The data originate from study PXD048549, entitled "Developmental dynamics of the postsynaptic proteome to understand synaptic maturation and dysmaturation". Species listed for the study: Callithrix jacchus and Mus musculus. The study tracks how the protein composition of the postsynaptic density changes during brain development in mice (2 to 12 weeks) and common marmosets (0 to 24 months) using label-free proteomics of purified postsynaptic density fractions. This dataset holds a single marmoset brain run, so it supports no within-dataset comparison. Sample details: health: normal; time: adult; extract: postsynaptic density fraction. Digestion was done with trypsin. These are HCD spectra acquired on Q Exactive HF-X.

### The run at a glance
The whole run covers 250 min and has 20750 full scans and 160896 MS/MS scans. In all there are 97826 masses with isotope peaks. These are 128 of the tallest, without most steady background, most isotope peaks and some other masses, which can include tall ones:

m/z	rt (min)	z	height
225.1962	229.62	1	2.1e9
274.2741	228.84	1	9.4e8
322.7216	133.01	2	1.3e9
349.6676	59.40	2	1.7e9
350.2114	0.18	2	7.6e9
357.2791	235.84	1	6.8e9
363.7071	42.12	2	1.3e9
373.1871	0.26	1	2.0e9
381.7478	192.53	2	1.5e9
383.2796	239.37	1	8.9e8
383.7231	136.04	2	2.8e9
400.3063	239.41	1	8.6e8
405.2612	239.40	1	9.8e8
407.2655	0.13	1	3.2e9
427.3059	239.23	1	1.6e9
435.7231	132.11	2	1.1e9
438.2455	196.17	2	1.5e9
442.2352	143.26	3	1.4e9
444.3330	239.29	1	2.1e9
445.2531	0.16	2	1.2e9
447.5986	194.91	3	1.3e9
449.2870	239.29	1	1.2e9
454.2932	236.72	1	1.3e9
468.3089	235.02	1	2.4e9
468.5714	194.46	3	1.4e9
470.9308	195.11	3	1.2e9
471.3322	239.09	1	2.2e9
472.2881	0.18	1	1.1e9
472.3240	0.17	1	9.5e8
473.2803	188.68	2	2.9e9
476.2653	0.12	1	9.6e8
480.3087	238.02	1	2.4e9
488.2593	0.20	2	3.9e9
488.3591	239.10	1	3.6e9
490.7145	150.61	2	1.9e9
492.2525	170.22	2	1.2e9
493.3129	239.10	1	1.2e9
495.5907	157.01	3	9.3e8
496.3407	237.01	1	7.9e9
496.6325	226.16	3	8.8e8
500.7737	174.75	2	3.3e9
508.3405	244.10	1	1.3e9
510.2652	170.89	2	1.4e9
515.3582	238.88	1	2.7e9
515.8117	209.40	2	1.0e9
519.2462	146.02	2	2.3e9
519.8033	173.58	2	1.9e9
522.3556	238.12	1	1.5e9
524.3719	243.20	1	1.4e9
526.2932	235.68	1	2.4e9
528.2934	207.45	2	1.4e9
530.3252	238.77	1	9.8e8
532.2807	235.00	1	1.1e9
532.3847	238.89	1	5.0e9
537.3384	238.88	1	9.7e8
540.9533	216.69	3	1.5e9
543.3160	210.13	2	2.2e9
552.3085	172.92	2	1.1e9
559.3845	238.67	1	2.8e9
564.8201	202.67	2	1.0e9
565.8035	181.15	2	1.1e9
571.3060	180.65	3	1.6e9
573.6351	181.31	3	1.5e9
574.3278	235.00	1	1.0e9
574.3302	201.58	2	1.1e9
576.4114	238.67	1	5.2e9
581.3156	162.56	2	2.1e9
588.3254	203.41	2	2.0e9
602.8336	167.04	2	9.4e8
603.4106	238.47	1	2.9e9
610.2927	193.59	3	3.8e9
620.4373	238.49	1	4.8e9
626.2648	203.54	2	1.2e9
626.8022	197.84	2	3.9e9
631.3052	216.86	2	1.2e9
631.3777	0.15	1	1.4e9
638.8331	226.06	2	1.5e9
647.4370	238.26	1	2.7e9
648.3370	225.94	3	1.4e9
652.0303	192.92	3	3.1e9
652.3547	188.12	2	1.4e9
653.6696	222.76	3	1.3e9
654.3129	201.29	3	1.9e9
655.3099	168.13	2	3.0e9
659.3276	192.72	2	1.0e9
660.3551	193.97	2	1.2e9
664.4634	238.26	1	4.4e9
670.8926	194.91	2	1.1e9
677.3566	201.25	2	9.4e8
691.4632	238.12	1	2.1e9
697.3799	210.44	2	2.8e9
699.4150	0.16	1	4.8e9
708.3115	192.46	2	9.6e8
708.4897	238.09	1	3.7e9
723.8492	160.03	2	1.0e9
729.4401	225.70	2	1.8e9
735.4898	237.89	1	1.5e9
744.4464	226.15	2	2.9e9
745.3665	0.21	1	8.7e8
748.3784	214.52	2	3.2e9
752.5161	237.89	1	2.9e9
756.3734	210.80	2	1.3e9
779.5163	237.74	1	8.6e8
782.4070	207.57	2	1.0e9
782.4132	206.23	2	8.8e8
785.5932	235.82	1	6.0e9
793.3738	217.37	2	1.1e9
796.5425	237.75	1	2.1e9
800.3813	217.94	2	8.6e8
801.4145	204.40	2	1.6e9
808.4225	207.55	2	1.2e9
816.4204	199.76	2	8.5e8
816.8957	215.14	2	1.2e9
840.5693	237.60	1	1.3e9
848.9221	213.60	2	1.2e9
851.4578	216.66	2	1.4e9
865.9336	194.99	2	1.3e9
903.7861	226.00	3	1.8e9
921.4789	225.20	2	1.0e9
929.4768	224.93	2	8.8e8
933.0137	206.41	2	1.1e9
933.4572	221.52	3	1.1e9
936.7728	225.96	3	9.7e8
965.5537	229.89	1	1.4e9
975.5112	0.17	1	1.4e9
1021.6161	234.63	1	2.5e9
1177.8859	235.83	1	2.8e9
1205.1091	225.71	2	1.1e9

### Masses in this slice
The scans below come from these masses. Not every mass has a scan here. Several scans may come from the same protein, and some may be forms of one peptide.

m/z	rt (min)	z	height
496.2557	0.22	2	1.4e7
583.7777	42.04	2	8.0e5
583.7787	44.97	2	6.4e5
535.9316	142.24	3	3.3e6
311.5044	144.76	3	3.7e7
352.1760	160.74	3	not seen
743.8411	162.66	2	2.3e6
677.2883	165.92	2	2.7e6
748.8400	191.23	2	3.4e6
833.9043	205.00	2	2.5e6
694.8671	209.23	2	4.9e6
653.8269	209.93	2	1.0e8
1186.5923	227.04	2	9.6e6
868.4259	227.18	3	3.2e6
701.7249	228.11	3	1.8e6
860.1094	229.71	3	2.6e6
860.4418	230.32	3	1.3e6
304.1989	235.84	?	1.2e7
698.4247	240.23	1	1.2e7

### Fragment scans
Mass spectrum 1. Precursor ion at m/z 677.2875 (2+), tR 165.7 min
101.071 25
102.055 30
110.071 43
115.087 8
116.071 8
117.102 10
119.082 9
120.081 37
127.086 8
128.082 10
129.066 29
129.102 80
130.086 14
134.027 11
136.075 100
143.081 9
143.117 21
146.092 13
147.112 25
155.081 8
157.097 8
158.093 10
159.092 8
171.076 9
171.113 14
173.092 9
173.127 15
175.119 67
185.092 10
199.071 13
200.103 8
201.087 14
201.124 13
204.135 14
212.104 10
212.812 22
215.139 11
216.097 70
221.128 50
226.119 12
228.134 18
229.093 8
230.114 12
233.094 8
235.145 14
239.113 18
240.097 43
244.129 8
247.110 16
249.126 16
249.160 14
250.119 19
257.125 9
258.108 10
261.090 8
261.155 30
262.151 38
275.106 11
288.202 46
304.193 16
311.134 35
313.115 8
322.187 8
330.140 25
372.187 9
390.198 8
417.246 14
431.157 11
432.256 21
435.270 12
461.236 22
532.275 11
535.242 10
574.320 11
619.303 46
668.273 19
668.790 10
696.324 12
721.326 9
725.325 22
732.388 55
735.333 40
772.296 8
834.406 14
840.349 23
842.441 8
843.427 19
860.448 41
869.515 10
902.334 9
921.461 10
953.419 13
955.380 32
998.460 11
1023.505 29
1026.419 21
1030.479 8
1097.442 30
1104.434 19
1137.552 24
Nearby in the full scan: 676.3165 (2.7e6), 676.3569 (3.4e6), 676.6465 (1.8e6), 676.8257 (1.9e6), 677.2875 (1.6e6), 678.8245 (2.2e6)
Candidates, best first: {"QQAADDC[Carboxymethyl]EFLR": "highly likely, 90%"}
Source protein: Huntingtin-interacting protein 1 (HIP1, U3CJZ5)
Marked peaks:
175.119: y1
288.202: y2
240.097: b2-NH3
120.081: imm. F
311.134: b3-NH3
955.380: y7
102.055: imm. E
1097.442: y9
101.071: a1
840.349: y6
725.325: y5
1026.419: y8
668.273: precursor-H2O^2
239.113: b2-H2O
435.270: y3
258.108: internal AAD
158.093: y1-NH3
257.125: b2

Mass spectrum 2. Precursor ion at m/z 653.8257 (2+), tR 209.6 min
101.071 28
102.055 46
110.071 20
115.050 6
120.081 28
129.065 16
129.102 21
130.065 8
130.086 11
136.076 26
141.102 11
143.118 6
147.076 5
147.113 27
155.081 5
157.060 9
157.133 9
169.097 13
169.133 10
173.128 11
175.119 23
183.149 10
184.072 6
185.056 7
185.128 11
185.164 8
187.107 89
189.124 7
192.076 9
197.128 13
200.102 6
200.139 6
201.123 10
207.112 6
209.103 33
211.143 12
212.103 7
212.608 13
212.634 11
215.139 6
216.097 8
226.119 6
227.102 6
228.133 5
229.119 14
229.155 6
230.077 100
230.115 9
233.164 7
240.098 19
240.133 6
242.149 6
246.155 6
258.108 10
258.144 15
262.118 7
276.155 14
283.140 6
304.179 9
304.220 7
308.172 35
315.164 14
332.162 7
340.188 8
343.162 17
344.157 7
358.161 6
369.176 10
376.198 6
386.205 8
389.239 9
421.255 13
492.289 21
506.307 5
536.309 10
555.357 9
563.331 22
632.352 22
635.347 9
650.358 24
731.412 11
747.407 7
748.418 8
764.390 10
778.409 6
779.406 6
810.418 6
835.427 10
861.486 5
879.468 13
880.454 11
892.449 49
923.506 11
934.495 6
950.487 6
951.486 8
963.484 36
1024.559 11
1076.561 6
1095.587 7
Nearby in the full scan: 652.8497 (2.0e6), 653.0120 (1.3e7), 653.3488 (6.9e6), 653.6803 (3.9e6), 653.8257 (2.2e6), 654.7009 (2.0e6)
Candidates, best first: {"TLEANEM[Oxidation]LLEK": "highly likely, 90%"}
Source protein: Phosphodiesterase 4D interacting protein (PDE4DIP, F7C1B3)
Marked peaks:
892.449: y7
102.055: imm. E
963.484: y8
147.113: y1
129.102: y1-H2O
258.144: y2-H2O
276.155: y2
197.128: b2-H2O
130.086: y1-NH3
389.239: y3
215.139: b2
778.409: y6
Another precursor seems to contribute: AHVLAASVEQATENFLEK (3+, m/z 653.01): b2 209.103, b3 308.172, b4 421.255, y4 536.309, b6 563.331, b7 650.358

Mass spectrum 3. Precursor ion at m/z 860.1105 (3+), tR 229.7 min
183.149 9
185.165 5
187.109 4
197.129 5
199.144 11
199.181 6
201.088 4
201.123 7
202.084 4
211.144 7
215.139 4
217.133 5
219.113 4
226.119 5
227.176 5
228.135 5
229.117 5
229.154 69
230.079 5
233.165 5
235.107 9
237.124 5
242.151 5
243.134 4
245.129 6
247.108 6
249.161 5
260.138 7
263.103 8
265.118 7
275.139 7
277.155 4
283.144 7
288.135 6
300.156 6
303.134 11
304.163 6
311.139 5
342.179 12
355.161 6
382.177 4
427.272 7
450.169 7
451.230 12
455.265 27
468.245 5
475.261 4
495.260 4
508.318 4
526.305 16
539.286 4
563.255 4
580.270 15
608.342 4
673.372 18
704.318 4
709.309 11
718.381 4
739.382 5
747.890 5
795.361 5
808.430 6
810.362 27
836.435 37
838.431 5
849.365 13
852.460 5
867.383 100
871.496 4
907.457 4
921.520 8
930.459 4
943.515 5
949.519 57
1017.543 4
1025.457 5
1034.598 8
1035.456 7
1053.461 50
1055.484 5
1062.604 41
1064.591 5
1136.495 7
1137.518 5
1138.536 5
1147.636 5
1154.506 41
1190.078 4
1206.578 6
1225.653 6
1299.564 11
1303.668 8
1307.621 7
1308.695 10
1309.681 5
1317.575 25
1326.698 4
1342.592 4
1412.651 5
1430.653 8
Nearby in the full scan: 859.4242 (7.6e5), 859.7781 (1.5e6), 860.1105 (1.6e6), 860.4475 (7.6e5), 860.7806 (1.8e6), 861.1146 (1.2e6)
Candidates, best first: {"VVPPFIAFYLLYTWGTEEFER as its M+1 isotope": "almost certain, 99%"}
Source protein: Cytochrome b-c1 complex subunit 8 (UQCRQ, F7FA82)
Marked peaks:
867.383: y7
1053.461: y8
1154.506: y9
810.362: y6
455.265: internal PPFI
1317.575: y10
673.372: internal PPFIAF
526.305: internal PPFIA
580.270: y4
849.365: y7-H2O
342.179: internal PPF
451.230: y3
199.144: b2
709.309: y5
1299.564: y10-H2O
1430.653: y11
1136.495: y9-H2O
1035.456: y8-H2O
304.163: y2
355.161: y5^2
739.382: internal PFIAFY
1147.636: b10
1412.651: y11-H2O
226.119: y3^2
871.496: b8
382.177: internal AFY
1190.078: y19^2
495.260: internal IAFY

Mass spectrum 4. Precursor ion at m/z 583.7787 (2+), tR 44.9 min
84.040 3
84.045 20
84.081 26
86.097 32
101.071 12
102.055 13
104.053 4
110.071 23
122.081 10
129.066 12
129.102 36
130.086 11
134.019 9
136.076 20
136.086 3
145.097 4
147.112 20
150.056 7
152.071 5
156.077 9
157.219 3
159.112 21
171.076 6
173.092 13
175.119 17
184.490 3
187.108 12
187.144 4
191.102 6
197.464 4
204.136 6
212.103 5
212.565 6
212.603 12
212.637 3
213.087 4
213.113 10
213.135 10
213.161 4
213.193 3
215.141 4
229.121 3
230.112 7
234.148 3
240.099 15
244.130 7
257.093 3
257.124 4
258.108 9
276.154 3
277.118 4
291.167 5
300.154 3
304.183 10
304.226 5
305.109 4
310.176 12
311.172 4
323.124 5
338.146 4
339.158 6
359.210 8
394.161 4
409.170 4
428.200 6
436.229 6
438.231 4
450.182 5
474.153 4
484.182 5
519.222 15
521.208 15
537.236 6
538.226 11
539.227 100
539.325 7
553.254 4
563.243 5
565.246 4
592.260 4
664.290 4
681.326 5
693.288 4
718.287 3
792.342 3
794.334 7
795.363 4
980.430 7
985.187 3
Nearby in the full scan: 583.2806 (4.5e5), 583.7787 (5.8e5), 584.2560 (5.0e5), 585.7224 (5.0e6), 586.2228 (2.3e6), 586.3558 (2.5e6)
Candidates, best first: {"EQVQQDFSGK as its M+1 isotope": "highly likely, 90%"}
Source protein: Ankyrin 2 (ANK2, A0A2R8MG44)
Marked peaks:
129.102: y1-H2O
84.081: imm. K-NH3
84.045: imm. E-H2O
147.112: y1
240.099: b2-H2O
102.055: a1
101.071: imm. Q
187.108: y2-NH3
130.086: y1-NH3
258.108: b2
230.112: a2
204.136: y2
291.167: y3
681.326: y6
553.254: y5
438.231: y4
664.290: y6-NH3
792.342: y7-NH3

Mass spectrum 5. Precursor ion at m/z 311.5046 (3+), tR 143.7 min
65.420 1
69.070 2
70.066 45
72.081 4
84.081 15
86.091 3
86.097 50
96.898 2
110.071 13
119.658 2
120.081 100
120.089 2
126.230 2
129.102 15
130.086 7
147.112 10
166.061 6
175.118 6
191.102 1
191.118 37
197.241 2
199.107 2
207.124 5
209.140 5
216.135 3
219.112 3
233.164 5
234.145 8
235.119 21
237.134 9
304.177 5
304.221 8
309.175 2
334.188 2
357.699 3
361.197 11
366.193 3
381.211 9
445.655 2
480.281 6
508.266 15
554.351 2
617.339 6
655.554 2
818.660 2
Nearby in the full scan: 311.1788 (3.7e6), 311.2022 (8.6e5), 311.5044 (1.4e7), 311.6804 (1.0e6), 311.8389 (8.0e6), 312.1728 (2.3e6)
Candidates, best first: {"AFPHVFSK": "almost certain, 99%"}
Source protein: Cytochrome b-c1 complex subunit 8 (UQCRQ, F7FA82)
Marked peaks:
120.081: imm. F
70.066: imm. P
191.118: a2
235.119: internal PH
84.081: imm. K-NH3
129.102: y1-H2O
110.071: imm. H
147.112: y1
237.134: internal HV
381.211: y3
234.145: y2
130.086: y1-NH3
617.339: y5
480.281: y4
209.140: internal HV-CO
207.124: internal PH-CO
72.081: imm. V
357.699: y6^2
216.135: y2-H2O
219.112: b2
309.175: y5^2
334.188: internal PHV

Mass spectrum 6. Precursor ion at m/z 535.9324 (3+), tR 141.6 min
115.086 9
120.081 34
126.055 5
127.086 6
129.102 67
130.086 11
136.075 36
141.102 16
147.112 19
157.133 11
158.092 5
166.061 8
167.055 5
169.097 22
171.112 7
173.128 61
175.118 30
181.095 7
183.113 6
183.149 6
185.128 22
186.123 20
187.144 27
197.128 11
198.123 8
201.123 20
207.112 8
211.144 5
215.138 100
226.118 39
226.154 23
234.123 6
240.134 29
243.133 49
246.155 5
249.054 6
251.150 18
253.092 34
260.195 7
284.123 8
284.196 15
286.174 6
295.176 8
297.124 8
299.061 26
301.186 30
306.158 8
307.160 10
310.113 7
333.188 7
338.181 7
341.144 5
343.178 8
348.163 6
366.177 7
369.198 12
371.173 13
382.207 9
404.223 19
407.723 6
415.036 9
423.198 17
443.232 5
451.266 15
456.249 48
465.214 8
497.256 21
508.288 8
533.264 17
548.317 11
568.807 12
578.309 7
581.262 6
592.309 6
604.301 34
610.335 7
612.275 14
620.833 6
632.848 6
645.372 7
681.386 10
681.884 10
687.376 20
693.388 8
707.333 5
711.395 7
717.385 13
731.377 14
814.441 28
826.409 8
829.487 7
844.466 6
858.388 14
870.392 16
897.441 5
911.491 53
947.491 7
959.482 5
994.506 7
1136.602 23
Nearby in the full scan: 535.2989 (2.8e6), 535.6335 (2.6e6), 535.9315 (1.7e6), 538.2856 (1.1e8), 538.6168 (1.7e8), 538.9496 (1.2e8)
Candidates, best first: {"LHSC[Carboxymethyl]LPADTLQGHR": "highly likely, 90%"}
Source protein: Huntingtin-interacting protein 1 (HIP1, U3CJZ5) (or a close relative)
Marked peaks:
175.118: y1
497.256: y4
251.150: b2
612.275: b5
369.198: y3
693.388: y6-H2O
826.409: y7
610.335: y5
711.395: y6
994.506: y9
338.181: b3
707.333: b13-H2O^2
897.441: y8
158.092: y1-NH3
Another precursor seems to contribute: LEPKPQPPLAEAASR (3+, m/z 535.30): b2 243.133, y3 333.188, y4 404.223, y5 533.264, y6 604.301, y7 717.385, y8 814.441, y9 911.491, y11 1136.602

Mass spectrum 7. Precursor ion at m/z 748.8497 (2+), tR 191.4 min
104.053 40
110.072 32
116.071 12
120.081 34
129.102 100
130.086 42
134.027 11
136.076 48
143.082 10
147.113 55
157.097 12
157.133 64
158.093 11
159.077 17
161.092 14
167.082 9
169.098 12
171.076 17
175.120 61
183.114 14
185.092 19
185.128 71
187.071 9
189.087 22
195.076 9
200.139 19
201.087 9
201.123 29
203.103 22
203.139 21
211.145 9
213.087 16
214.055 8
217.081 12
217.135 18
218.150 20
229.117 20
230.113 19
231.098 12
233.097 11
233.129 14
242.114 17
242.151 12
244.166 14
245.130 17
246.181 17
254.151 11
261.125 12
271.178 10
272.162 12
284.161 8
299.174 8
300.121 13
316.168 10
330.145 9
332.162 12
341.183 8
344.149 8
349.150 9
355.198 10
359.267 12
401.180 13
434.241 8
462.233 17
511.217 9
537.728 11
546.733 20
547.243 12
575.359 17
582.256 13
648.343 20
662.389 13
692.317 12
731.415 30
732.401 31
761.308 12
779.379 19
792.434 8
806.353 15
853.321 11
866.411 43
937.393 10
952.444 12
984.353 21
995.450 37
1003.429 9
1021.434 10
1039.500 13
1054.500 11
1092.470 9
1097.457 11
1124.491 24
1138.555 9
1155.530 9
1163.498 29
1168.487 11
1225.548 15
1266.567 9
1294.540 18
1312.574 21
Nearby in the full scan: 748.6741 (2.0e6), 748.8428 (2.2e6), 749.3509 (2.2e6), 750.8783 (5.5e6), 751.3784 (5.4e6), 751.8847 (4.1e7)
Candidates, best first: {"LASTEESMC[Carboxymethyl]QLVK": "almost certain, 99%"}
Source protein: Huntingtin-interacting protein 1 (HIP1, U3CJZ5)
Marked peaks:
129.102: y1-H2O
185.128: b2
157.133: a2
147.113: y1
866.411: y7
130.086: y1-NH3
104.053: imm. M
995.450: y8
1124.491: y9
1312.574: y11
648.343: y5
779.379: y6
246.181: y2
1225.548: y10
244.166: a3
359.267: y3
692.317: y12^2
272.162: b3
254.151: b3-H2O
355.198: b4-H2O

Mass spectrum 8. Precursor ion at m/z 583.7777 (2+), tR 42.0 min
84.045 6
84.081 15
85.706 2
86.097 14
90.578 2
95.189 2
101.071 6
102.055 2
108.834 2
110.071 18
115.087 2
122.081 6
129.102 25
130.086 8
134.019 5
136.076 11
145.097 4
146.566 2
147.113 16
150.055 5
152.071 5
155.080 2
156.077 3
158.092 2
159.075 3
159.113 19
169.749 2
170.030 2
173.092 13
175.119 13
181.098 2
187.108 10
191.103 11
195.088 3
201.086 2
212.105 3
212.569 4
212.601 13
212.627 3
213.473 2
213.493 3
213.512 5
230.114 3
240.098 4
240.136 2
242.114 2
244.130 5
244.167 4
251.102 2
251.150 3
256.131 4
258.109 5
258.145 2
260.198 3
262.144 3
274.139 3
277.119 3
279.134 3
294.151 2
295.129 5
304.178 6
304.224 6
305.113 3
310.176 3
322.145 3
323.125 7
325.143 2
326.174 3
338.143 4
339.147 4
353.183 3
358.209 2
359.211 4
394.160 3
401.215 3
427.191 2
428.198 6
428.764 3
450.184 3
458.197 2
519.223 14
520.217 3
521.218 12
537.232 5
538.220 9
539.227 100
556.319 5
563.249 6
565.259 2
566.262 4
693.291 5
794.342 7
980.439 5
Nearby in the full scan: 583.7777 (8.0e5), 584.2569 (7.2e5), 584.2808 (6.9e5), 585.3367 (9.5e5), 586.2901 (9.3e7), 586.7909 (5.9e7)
Candidates, best first: {"SVSVTTAGQC[Carboxymethyl]R": "highly likely, 90%"}
Source protein: Huntingtin-interacting protein 1 (HIP1, U3CJZ5)
Marked peaks:
159.113: a2
175.119: y1
521.218: y4
187.108: b2
794.342: y7
101.071: imm. Q
84.045: imm. Q-NH3
980.439: y9
693.291: y6
256.131: b3-H2O
338.143: y6-H2O^2
274.139: b3
158.092: y1-NH3

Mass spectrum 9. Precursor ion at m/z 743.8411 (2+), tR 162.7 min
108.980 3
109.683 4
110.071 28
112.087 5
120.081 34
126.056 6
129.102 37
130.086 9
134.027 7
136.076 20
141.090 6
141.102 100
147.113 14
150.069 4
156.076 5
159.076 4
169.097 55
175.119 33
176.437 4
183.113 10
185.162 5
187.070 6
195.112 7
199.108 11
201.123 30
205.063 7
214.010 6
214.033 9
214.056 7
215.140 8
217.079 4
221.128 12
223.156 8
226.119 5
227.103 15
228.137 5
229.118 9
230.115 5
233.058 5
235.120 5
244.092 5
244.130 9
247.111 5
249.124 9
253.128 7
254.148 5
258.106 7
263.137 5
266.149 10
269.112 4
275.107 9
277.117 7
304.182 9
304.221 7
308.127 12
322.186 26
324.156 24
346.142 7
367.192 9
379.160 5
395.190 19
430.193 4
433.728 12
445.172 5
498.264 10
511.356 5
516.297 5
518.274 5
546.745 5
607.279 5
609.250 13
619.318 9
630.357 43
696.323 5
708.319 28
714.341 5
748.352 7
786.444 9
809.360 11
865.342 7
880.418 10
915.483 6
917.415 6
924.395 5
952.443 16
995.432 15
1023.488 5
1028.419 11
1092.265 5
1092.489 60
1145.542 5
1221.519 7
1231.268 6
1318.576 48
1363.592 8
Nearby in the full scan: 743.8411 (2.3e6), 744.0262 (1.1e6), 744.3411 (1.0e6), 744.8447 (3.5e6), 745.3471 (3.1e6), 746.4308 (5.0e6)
Candidates, best first: {"APPEPADSLTEAC[Carboxymethyl]K": "almost certain, 99%"}
Source protein: Huntingtin-interacting protein 1 (HIP1, U3CJZ5)
Marked peaks:
141.102: a2
1092.489: y10
169.097: b2
1318.576: y12
129.102: y1-H2O
708.319: y13^2
324.156: internal PPE
395.190: b4
995.432: y9
147.113: y1
609.250: y5
308.127: y2
809.360: y7
266.149: b3
130.086: y1-NH3
1221.519: y11
924.395: y8
379.160: y3
546.745: y10^2

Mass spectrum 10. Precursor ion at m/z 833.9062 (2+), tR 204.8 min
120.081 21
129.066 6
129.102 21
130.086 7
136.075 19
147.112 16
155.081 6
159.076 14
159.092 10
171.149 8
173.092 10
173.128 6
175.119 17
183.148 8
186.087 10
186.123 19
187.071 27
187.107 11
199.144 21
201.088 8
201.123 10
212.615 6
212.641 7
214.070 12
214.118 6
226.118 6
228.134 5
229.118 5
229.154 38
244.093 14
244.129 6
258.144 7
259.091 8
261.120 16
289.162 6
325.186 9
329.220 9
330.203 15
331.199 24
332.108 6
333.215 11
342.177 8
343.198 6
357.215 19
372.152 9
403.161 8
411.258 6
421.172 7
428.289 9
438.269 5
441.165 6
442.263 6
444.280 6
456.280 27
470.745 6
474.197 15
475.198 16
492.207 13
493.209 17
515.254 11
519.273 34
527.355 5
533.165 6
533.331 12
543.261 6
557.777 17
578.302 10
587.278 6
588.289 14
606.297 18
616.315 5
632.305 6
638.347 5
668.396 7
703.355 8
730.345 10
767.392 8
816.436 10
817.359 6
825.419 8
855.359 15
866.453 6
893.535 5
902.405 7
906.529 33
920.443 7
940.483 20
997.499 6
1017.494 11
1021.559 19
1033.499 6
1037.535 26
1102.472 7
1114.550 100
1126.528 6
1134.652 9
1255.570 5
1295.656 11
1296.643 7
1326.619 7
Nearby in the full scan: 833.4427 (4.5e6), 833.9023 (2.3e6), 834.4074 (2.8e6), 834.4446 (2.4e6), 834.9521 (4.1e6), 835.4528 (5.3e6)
Candidates, best first: {"DAGQC[Carboxymethyl]IDPYITVSVK": "almost certain, 99%"}
Source protein: Axin interactor, dorsalization-associated protein (Aida, Q8C4Q6, Mus musculus)
Marked peaks:
229.154: y2-NH3
906.529: y8
187.071: b2
129.102: y1-H2O
1021.559: y9
136.075: imm. Y
147.112: y1
159.076: a2
244.093: b3
533.331: y5
1295.656: y11
333.215: y3
372.152: b4
1134.652: y10
767.392: y14-H2O^2
703.355: y12-H2O^2
130.086: y1-NH3
533.165: b5
Another precursor seems to contribute: AEPEDHYFLMTEPPLNTPENR (3+, m/z 834.05): y1 175.119, b2 201.088, y2 289.162, y4 515.254, y6 730.345, y8 940.483, y9 1037.535

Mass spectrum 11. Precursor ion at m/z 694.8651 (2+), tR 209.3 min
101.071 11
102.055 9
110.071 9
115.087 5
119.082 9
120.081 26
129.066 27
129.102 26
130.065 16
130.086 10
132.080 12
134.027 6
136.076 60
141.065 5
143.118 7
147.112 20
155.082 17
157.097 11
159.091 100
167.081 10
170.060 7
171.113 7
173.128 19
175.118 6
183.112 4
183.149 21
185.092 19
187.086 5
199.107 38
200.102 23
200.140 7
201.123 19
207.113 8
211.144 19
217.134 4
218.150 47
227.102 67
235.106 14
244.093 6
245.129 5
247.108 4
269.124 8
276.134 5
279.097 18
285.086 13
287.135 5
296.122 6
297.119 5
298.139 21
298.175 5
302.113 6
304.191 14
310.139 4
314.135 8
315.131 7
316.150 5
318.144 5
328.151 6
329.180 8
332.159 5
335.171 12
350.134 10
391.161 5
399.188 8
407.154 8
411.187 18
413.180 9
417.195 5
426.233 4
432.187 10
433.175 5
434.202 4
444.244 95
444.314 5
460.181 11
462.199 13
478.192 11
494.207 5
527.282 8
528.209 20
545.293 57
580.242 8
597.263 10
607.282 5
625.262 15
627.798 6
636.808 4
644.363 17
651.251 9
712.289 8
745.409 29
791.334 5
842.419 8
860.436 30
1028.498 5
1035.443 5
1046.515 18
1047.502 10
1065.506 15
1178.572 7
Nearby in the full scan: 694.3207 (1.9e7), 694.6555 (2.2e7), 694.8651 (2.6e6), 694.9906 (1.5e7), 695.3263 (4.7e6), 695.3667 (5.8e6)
Candidates, best first: {"LPLSSNAVLC[Carboxymethyl]WK": "highly likely, 90%"}
Source protein: Huntingtin-interacting protein 1 (HIP1, U3CJZ5)
Marked peaks:
159.091: imm. W
129.102: y1-H2O
183.149: a2
147.112: y1
211.144: b2
1065.506: y9
1047.502: y9-H2O
130.086: y1-NH3
1178.572: y10
607.282: y4
494.207: y3

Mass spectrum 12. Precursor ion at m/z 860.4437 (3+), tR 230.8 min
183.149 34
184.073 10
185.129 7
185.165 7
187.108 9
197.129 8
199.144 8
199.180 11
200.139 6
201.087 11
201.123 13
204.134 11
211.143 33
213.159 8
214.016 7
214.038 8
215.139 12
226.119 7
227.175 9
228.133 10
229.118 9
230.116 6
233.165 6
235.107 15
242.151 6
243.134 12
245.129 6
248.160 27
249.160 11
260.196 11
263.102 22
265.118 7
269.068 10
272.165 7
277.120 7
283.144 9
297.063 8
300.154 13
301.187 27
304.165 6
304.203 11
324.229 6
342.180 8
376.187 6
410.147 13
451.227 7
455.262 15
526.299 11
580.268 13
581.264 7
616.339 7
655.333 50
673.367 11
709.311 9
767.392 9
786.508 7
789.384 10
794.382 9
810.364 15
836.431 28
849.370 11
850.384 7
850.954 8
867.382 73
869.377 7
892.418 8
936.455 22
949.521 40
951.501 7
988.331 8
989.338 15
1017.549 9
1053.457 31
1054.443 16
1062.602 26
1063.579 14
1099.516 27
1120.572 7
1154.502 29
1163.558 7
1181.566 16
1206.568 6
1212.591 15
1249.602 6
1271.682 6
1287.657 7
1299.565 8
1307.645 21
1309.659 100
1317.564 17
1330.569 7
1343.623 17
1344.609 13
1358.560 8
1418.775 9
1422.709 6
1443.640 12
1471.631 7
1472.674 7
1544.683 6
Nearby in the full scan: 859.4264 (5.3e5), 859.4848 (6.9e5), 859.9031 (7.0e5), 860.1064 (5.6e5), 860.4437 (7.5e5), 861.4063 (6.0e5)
Candidates, best first: {"VVPPFIAFYLLYTWGTEEFER as its M+2 isotope": "almost certain, 99%"}
Source protein: Cytochrome b-c1 complex subunit 8 (UQCRQ, F7FA82)
Marked peaks:
867.382: y7
1053.457: y8
1154.502: y9
1317.564: y10
1181.566: y19-NH3^2
810.364: y6
580.268: y4
849.370: y7-H2O
709.311: y5
199.144: b2
1299.565: y10-H2O
226.119: y3^2
451.227: y3
304.165: y2

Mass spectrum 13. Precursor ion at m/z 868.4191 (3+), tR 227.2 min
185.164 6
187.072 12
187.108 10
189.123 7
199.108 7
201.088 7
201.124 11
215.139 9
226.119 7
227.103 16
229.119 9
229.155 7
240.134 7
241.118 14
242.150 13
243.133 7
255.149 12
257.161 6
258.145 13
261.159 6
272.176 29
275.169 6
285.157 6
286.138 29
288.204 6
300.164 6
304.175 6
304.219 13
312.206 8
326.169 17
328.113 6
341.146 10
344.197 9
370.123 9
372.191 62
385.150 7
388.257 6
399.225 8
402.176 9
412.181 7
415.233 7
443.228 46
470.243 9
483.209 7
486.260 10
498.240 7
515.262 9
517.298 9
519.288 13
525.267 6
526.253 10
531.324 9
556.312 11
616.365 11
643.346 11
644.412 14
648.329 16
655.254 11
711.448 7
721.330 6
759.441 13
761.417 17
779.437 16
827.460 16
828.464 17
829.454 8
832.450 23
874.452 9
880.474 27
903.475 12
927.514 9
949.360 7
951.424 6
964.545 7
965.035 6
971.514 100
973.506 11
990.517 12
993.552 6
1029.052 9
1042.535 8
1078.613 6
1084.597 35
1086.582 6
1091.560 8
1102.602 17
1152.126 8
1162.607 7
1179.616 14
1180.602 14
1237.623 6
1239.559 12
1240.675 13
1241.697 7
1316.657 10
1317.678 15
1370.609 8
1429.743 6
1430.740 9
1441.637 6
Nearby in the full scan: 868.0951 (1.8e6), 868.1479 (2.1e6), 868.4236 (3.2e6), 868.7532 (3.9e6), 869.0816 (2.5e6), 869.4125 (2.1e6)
Candidates, best first: {"[Gln->pyro-Glu]-QEELGDLVDKEMAATSAAIETATAR": "almost certain, 99%"}
Source protein: Huntingtin-interacting protein 1 (HIP1, U3CJZ5)
Marked peaks:
832.450: y8
761.417: y7
648.329: y6
519.288: y5
1239.559: b11
990.517: y10
903.475: y9
655.254: b6
973.506: y10-NH3
370.123: b3
1091.560: y11
1370.609: b12
483.209: b4
1162.607: y12
1237.623: y24-H2O^2
721.330: b13^2
1441.637: b13

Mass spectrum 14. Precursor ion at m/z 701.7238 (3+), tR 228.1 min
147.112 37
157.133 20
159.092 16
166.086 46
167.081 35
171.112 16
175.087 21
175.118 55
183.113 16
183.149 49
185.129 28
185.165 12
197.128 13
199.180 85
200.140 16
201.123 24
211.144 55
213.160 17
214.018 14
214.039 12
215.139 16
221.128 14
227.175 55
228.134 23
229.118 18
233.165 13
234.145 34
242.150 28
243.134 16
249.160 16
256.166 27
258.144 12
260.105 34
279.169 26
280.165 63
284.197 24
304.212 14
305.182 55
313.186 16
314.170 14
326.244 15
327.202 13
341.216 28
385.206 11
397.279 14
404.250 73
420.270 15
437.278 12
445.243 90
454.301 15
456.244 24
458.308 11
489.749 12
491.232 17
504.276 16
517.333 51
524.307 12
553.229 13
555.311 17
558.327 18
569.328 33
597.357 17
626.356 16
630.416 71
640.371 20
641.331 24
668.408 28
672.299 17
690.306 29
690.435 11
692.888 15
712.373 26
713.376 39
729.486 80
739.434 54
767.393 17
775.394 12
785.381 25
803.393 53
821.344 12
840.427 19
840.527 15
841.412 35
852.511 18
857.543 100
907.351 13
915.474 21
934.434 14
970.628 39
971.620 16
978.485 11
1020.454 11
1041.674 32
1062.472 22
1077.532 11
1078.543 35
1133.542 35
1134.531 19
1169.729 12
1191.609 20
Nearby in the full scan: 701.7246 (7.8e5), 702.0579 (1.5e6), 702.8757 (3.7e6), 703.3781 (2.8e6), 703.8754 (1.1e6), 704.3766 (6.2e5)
Candidates, best first: {"ILGSC[Carboxymethyl]TGLMQAIQVLIVASK": "almost certain, 99%"}
Source protein: Huntingtin-interacting protein 1 (HIP1, U3CJZ5)
Marked peaks:
857.543: y8
199.180: a2
729.486: y7
404.250: y4
630.416: y6
305.182: y3
227.175: b2
803.393: b8
517.333: y5
970.628: y9
147.112: y1
1133.542: b11
234.145: y2
1041.674: y10
690.306: b7
341.216: internal IQV
785.381: b8-H2O
284.197: b3
672.299: b7-H2O
313.186: internal QAI
420.270: y8-H2O^2
326.244: internal VLI
840.527: y8-NH3
454.301: internal IQVL
397.279: internal LIVA
934.434: b9
1169.729: y11
258.144: internal LGS

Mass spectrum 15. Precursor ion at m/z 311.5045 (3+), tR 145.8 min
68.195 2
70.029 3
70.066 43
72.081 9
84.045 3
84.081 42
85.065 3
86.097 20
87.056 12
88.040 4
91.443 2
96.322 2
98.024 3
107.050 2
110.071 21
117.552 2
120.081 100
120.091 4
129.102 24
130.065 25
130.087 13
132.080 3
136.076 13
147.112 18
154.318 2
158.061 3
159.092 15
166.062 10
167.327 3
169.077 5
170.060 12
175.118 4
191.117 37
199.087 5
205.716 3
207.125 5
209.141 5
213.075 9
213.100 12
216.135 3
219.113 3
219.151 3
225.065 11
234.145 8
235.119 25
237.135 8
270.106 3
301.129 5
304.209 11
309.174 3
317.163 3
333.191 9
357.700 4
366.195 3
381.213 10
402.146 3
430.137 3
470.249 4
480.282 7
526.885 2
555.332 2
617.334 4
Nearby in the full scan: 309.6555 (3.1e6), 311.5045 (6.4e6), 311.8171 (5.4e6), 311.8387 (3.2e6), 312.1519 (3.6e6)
Same precursor as scan 5, but 2 min later. The peaks in common include that scan's b2, y1, y2, y3, y4, y5^2 and y6^2.
Candidates, best first: {"AFPHVFSK": "almost certain, 99%"}
Source protein: Cytochrome b-c1 complex subunit 8 (UQCRQ, F7FA82)
Marked peaks:
120.081: imm. F
70.066: imm. P
84.081: imm. K-NH3
191.117: a2
235.119: internal PH
129.102: y1-H2O
110.071: imm. H
147.112: y1
130.087: y1-NH3
381.213: y3
72.081: imm. V
234.145: y2
237.135: internal HV
480.282: y4
207.125: internal PH-CO
209.141: internal HV-CO
357.700: y6^2
216.135: y2-H2O
219.113: b2
309.174: y5^2

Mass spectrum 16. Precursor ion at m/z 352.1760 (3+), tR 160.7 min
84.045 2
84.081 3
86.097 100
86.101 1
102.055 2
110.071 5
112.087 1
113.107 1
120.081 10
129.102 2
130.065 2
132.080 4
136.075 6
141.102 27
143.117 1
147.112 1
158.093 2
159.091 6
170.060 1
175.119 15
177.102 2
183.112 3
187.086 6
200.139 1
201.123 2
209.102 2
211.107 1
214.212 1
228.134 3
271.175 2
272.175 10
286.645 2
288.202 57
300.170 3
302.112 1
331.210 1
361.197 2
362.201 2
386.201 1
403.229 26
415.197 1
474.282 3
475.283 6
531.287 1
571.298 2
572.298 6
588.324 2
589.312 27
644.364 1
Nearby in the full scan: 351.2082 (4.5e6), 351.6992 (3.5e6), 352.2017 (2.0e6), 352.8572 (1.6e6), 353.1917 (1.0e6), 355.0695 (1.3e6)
Candidates, best first: not identified

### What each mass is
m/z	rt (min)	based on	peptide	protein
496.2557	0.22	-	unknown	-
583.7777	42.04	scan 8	SVSVTTAGQC[Carboxymethyl]R	HIP1
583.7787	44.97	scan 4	EQVQQDFSGK as its M+1 isotope	ANK2
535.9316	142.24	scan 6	LHSC[Carboxymethyl]LPADTLQGHR	HIP1 (or a close relative)
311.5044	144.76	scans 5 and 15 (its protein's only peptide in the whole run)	AFPHVFSK	UQCRQ (rests on one peptide)
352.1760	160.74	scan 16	unknown	-
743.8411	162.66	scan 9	APPEPADSLTEAC[Carboxymethyl]K	HIP1
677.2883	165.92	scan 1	QQAADDC[Carboxymethyl]EFLR	HIP1
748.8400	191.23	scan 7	LASTEESMC[Carboxymethyl]QLVK	HIP1
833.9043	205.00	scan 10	DAGQC[Carboxymethyl]IDPYITVSVK	Aida
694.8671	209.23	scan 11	LPLSSNAVLC[Carboxymethyl]WK	HIP1
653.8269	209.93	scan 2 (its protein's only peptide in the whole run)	TLEANEM[Oxidation]LLEK	PDE4DIP (rests on one peptide)
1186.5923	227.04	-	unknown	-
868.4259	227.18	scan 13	[Gln->pyro-Glu]-QEELGDLVDKEMAATSAAIETATAR	HIP1
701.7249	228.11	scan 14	ILGSC[Carboxymethyl]TGLMQAIQVLIVASK	HIP1
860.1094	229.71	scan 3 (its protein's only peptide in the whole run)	VVPPFIAFYLLYTWGTEEFER as its M+1 isotope	UQCRQ (rests on one peptide)
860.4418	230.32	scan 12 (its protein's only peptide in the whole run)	VVPPFIAFYLLYTWGTEEFER as its M+2 isotope	UQCRQ (rests on one peptide)
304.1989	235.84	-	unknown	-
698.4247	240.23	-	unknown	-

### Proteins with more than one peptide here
- Scans 1, 6, 7, 8, 9, 11, 13 and 14: 8 peptides of Huntingtin-interacting protein 1 (HIP1, U3CJZ5). These scans cover residues 83-94, 211-221, 246-259, 424-434, 605-617, 713-726, 776-800 and 823-842 of its 1037 residues. 1 of the peptides could also come from a close relative.
- Scans 3, 5, 12 and 15: 2 peptides of Cytochrome b-c1 complex subunit 8 (UQCRQ, F7FA82). These scans cover residues 26-33 and 49-69 of its 82 residues.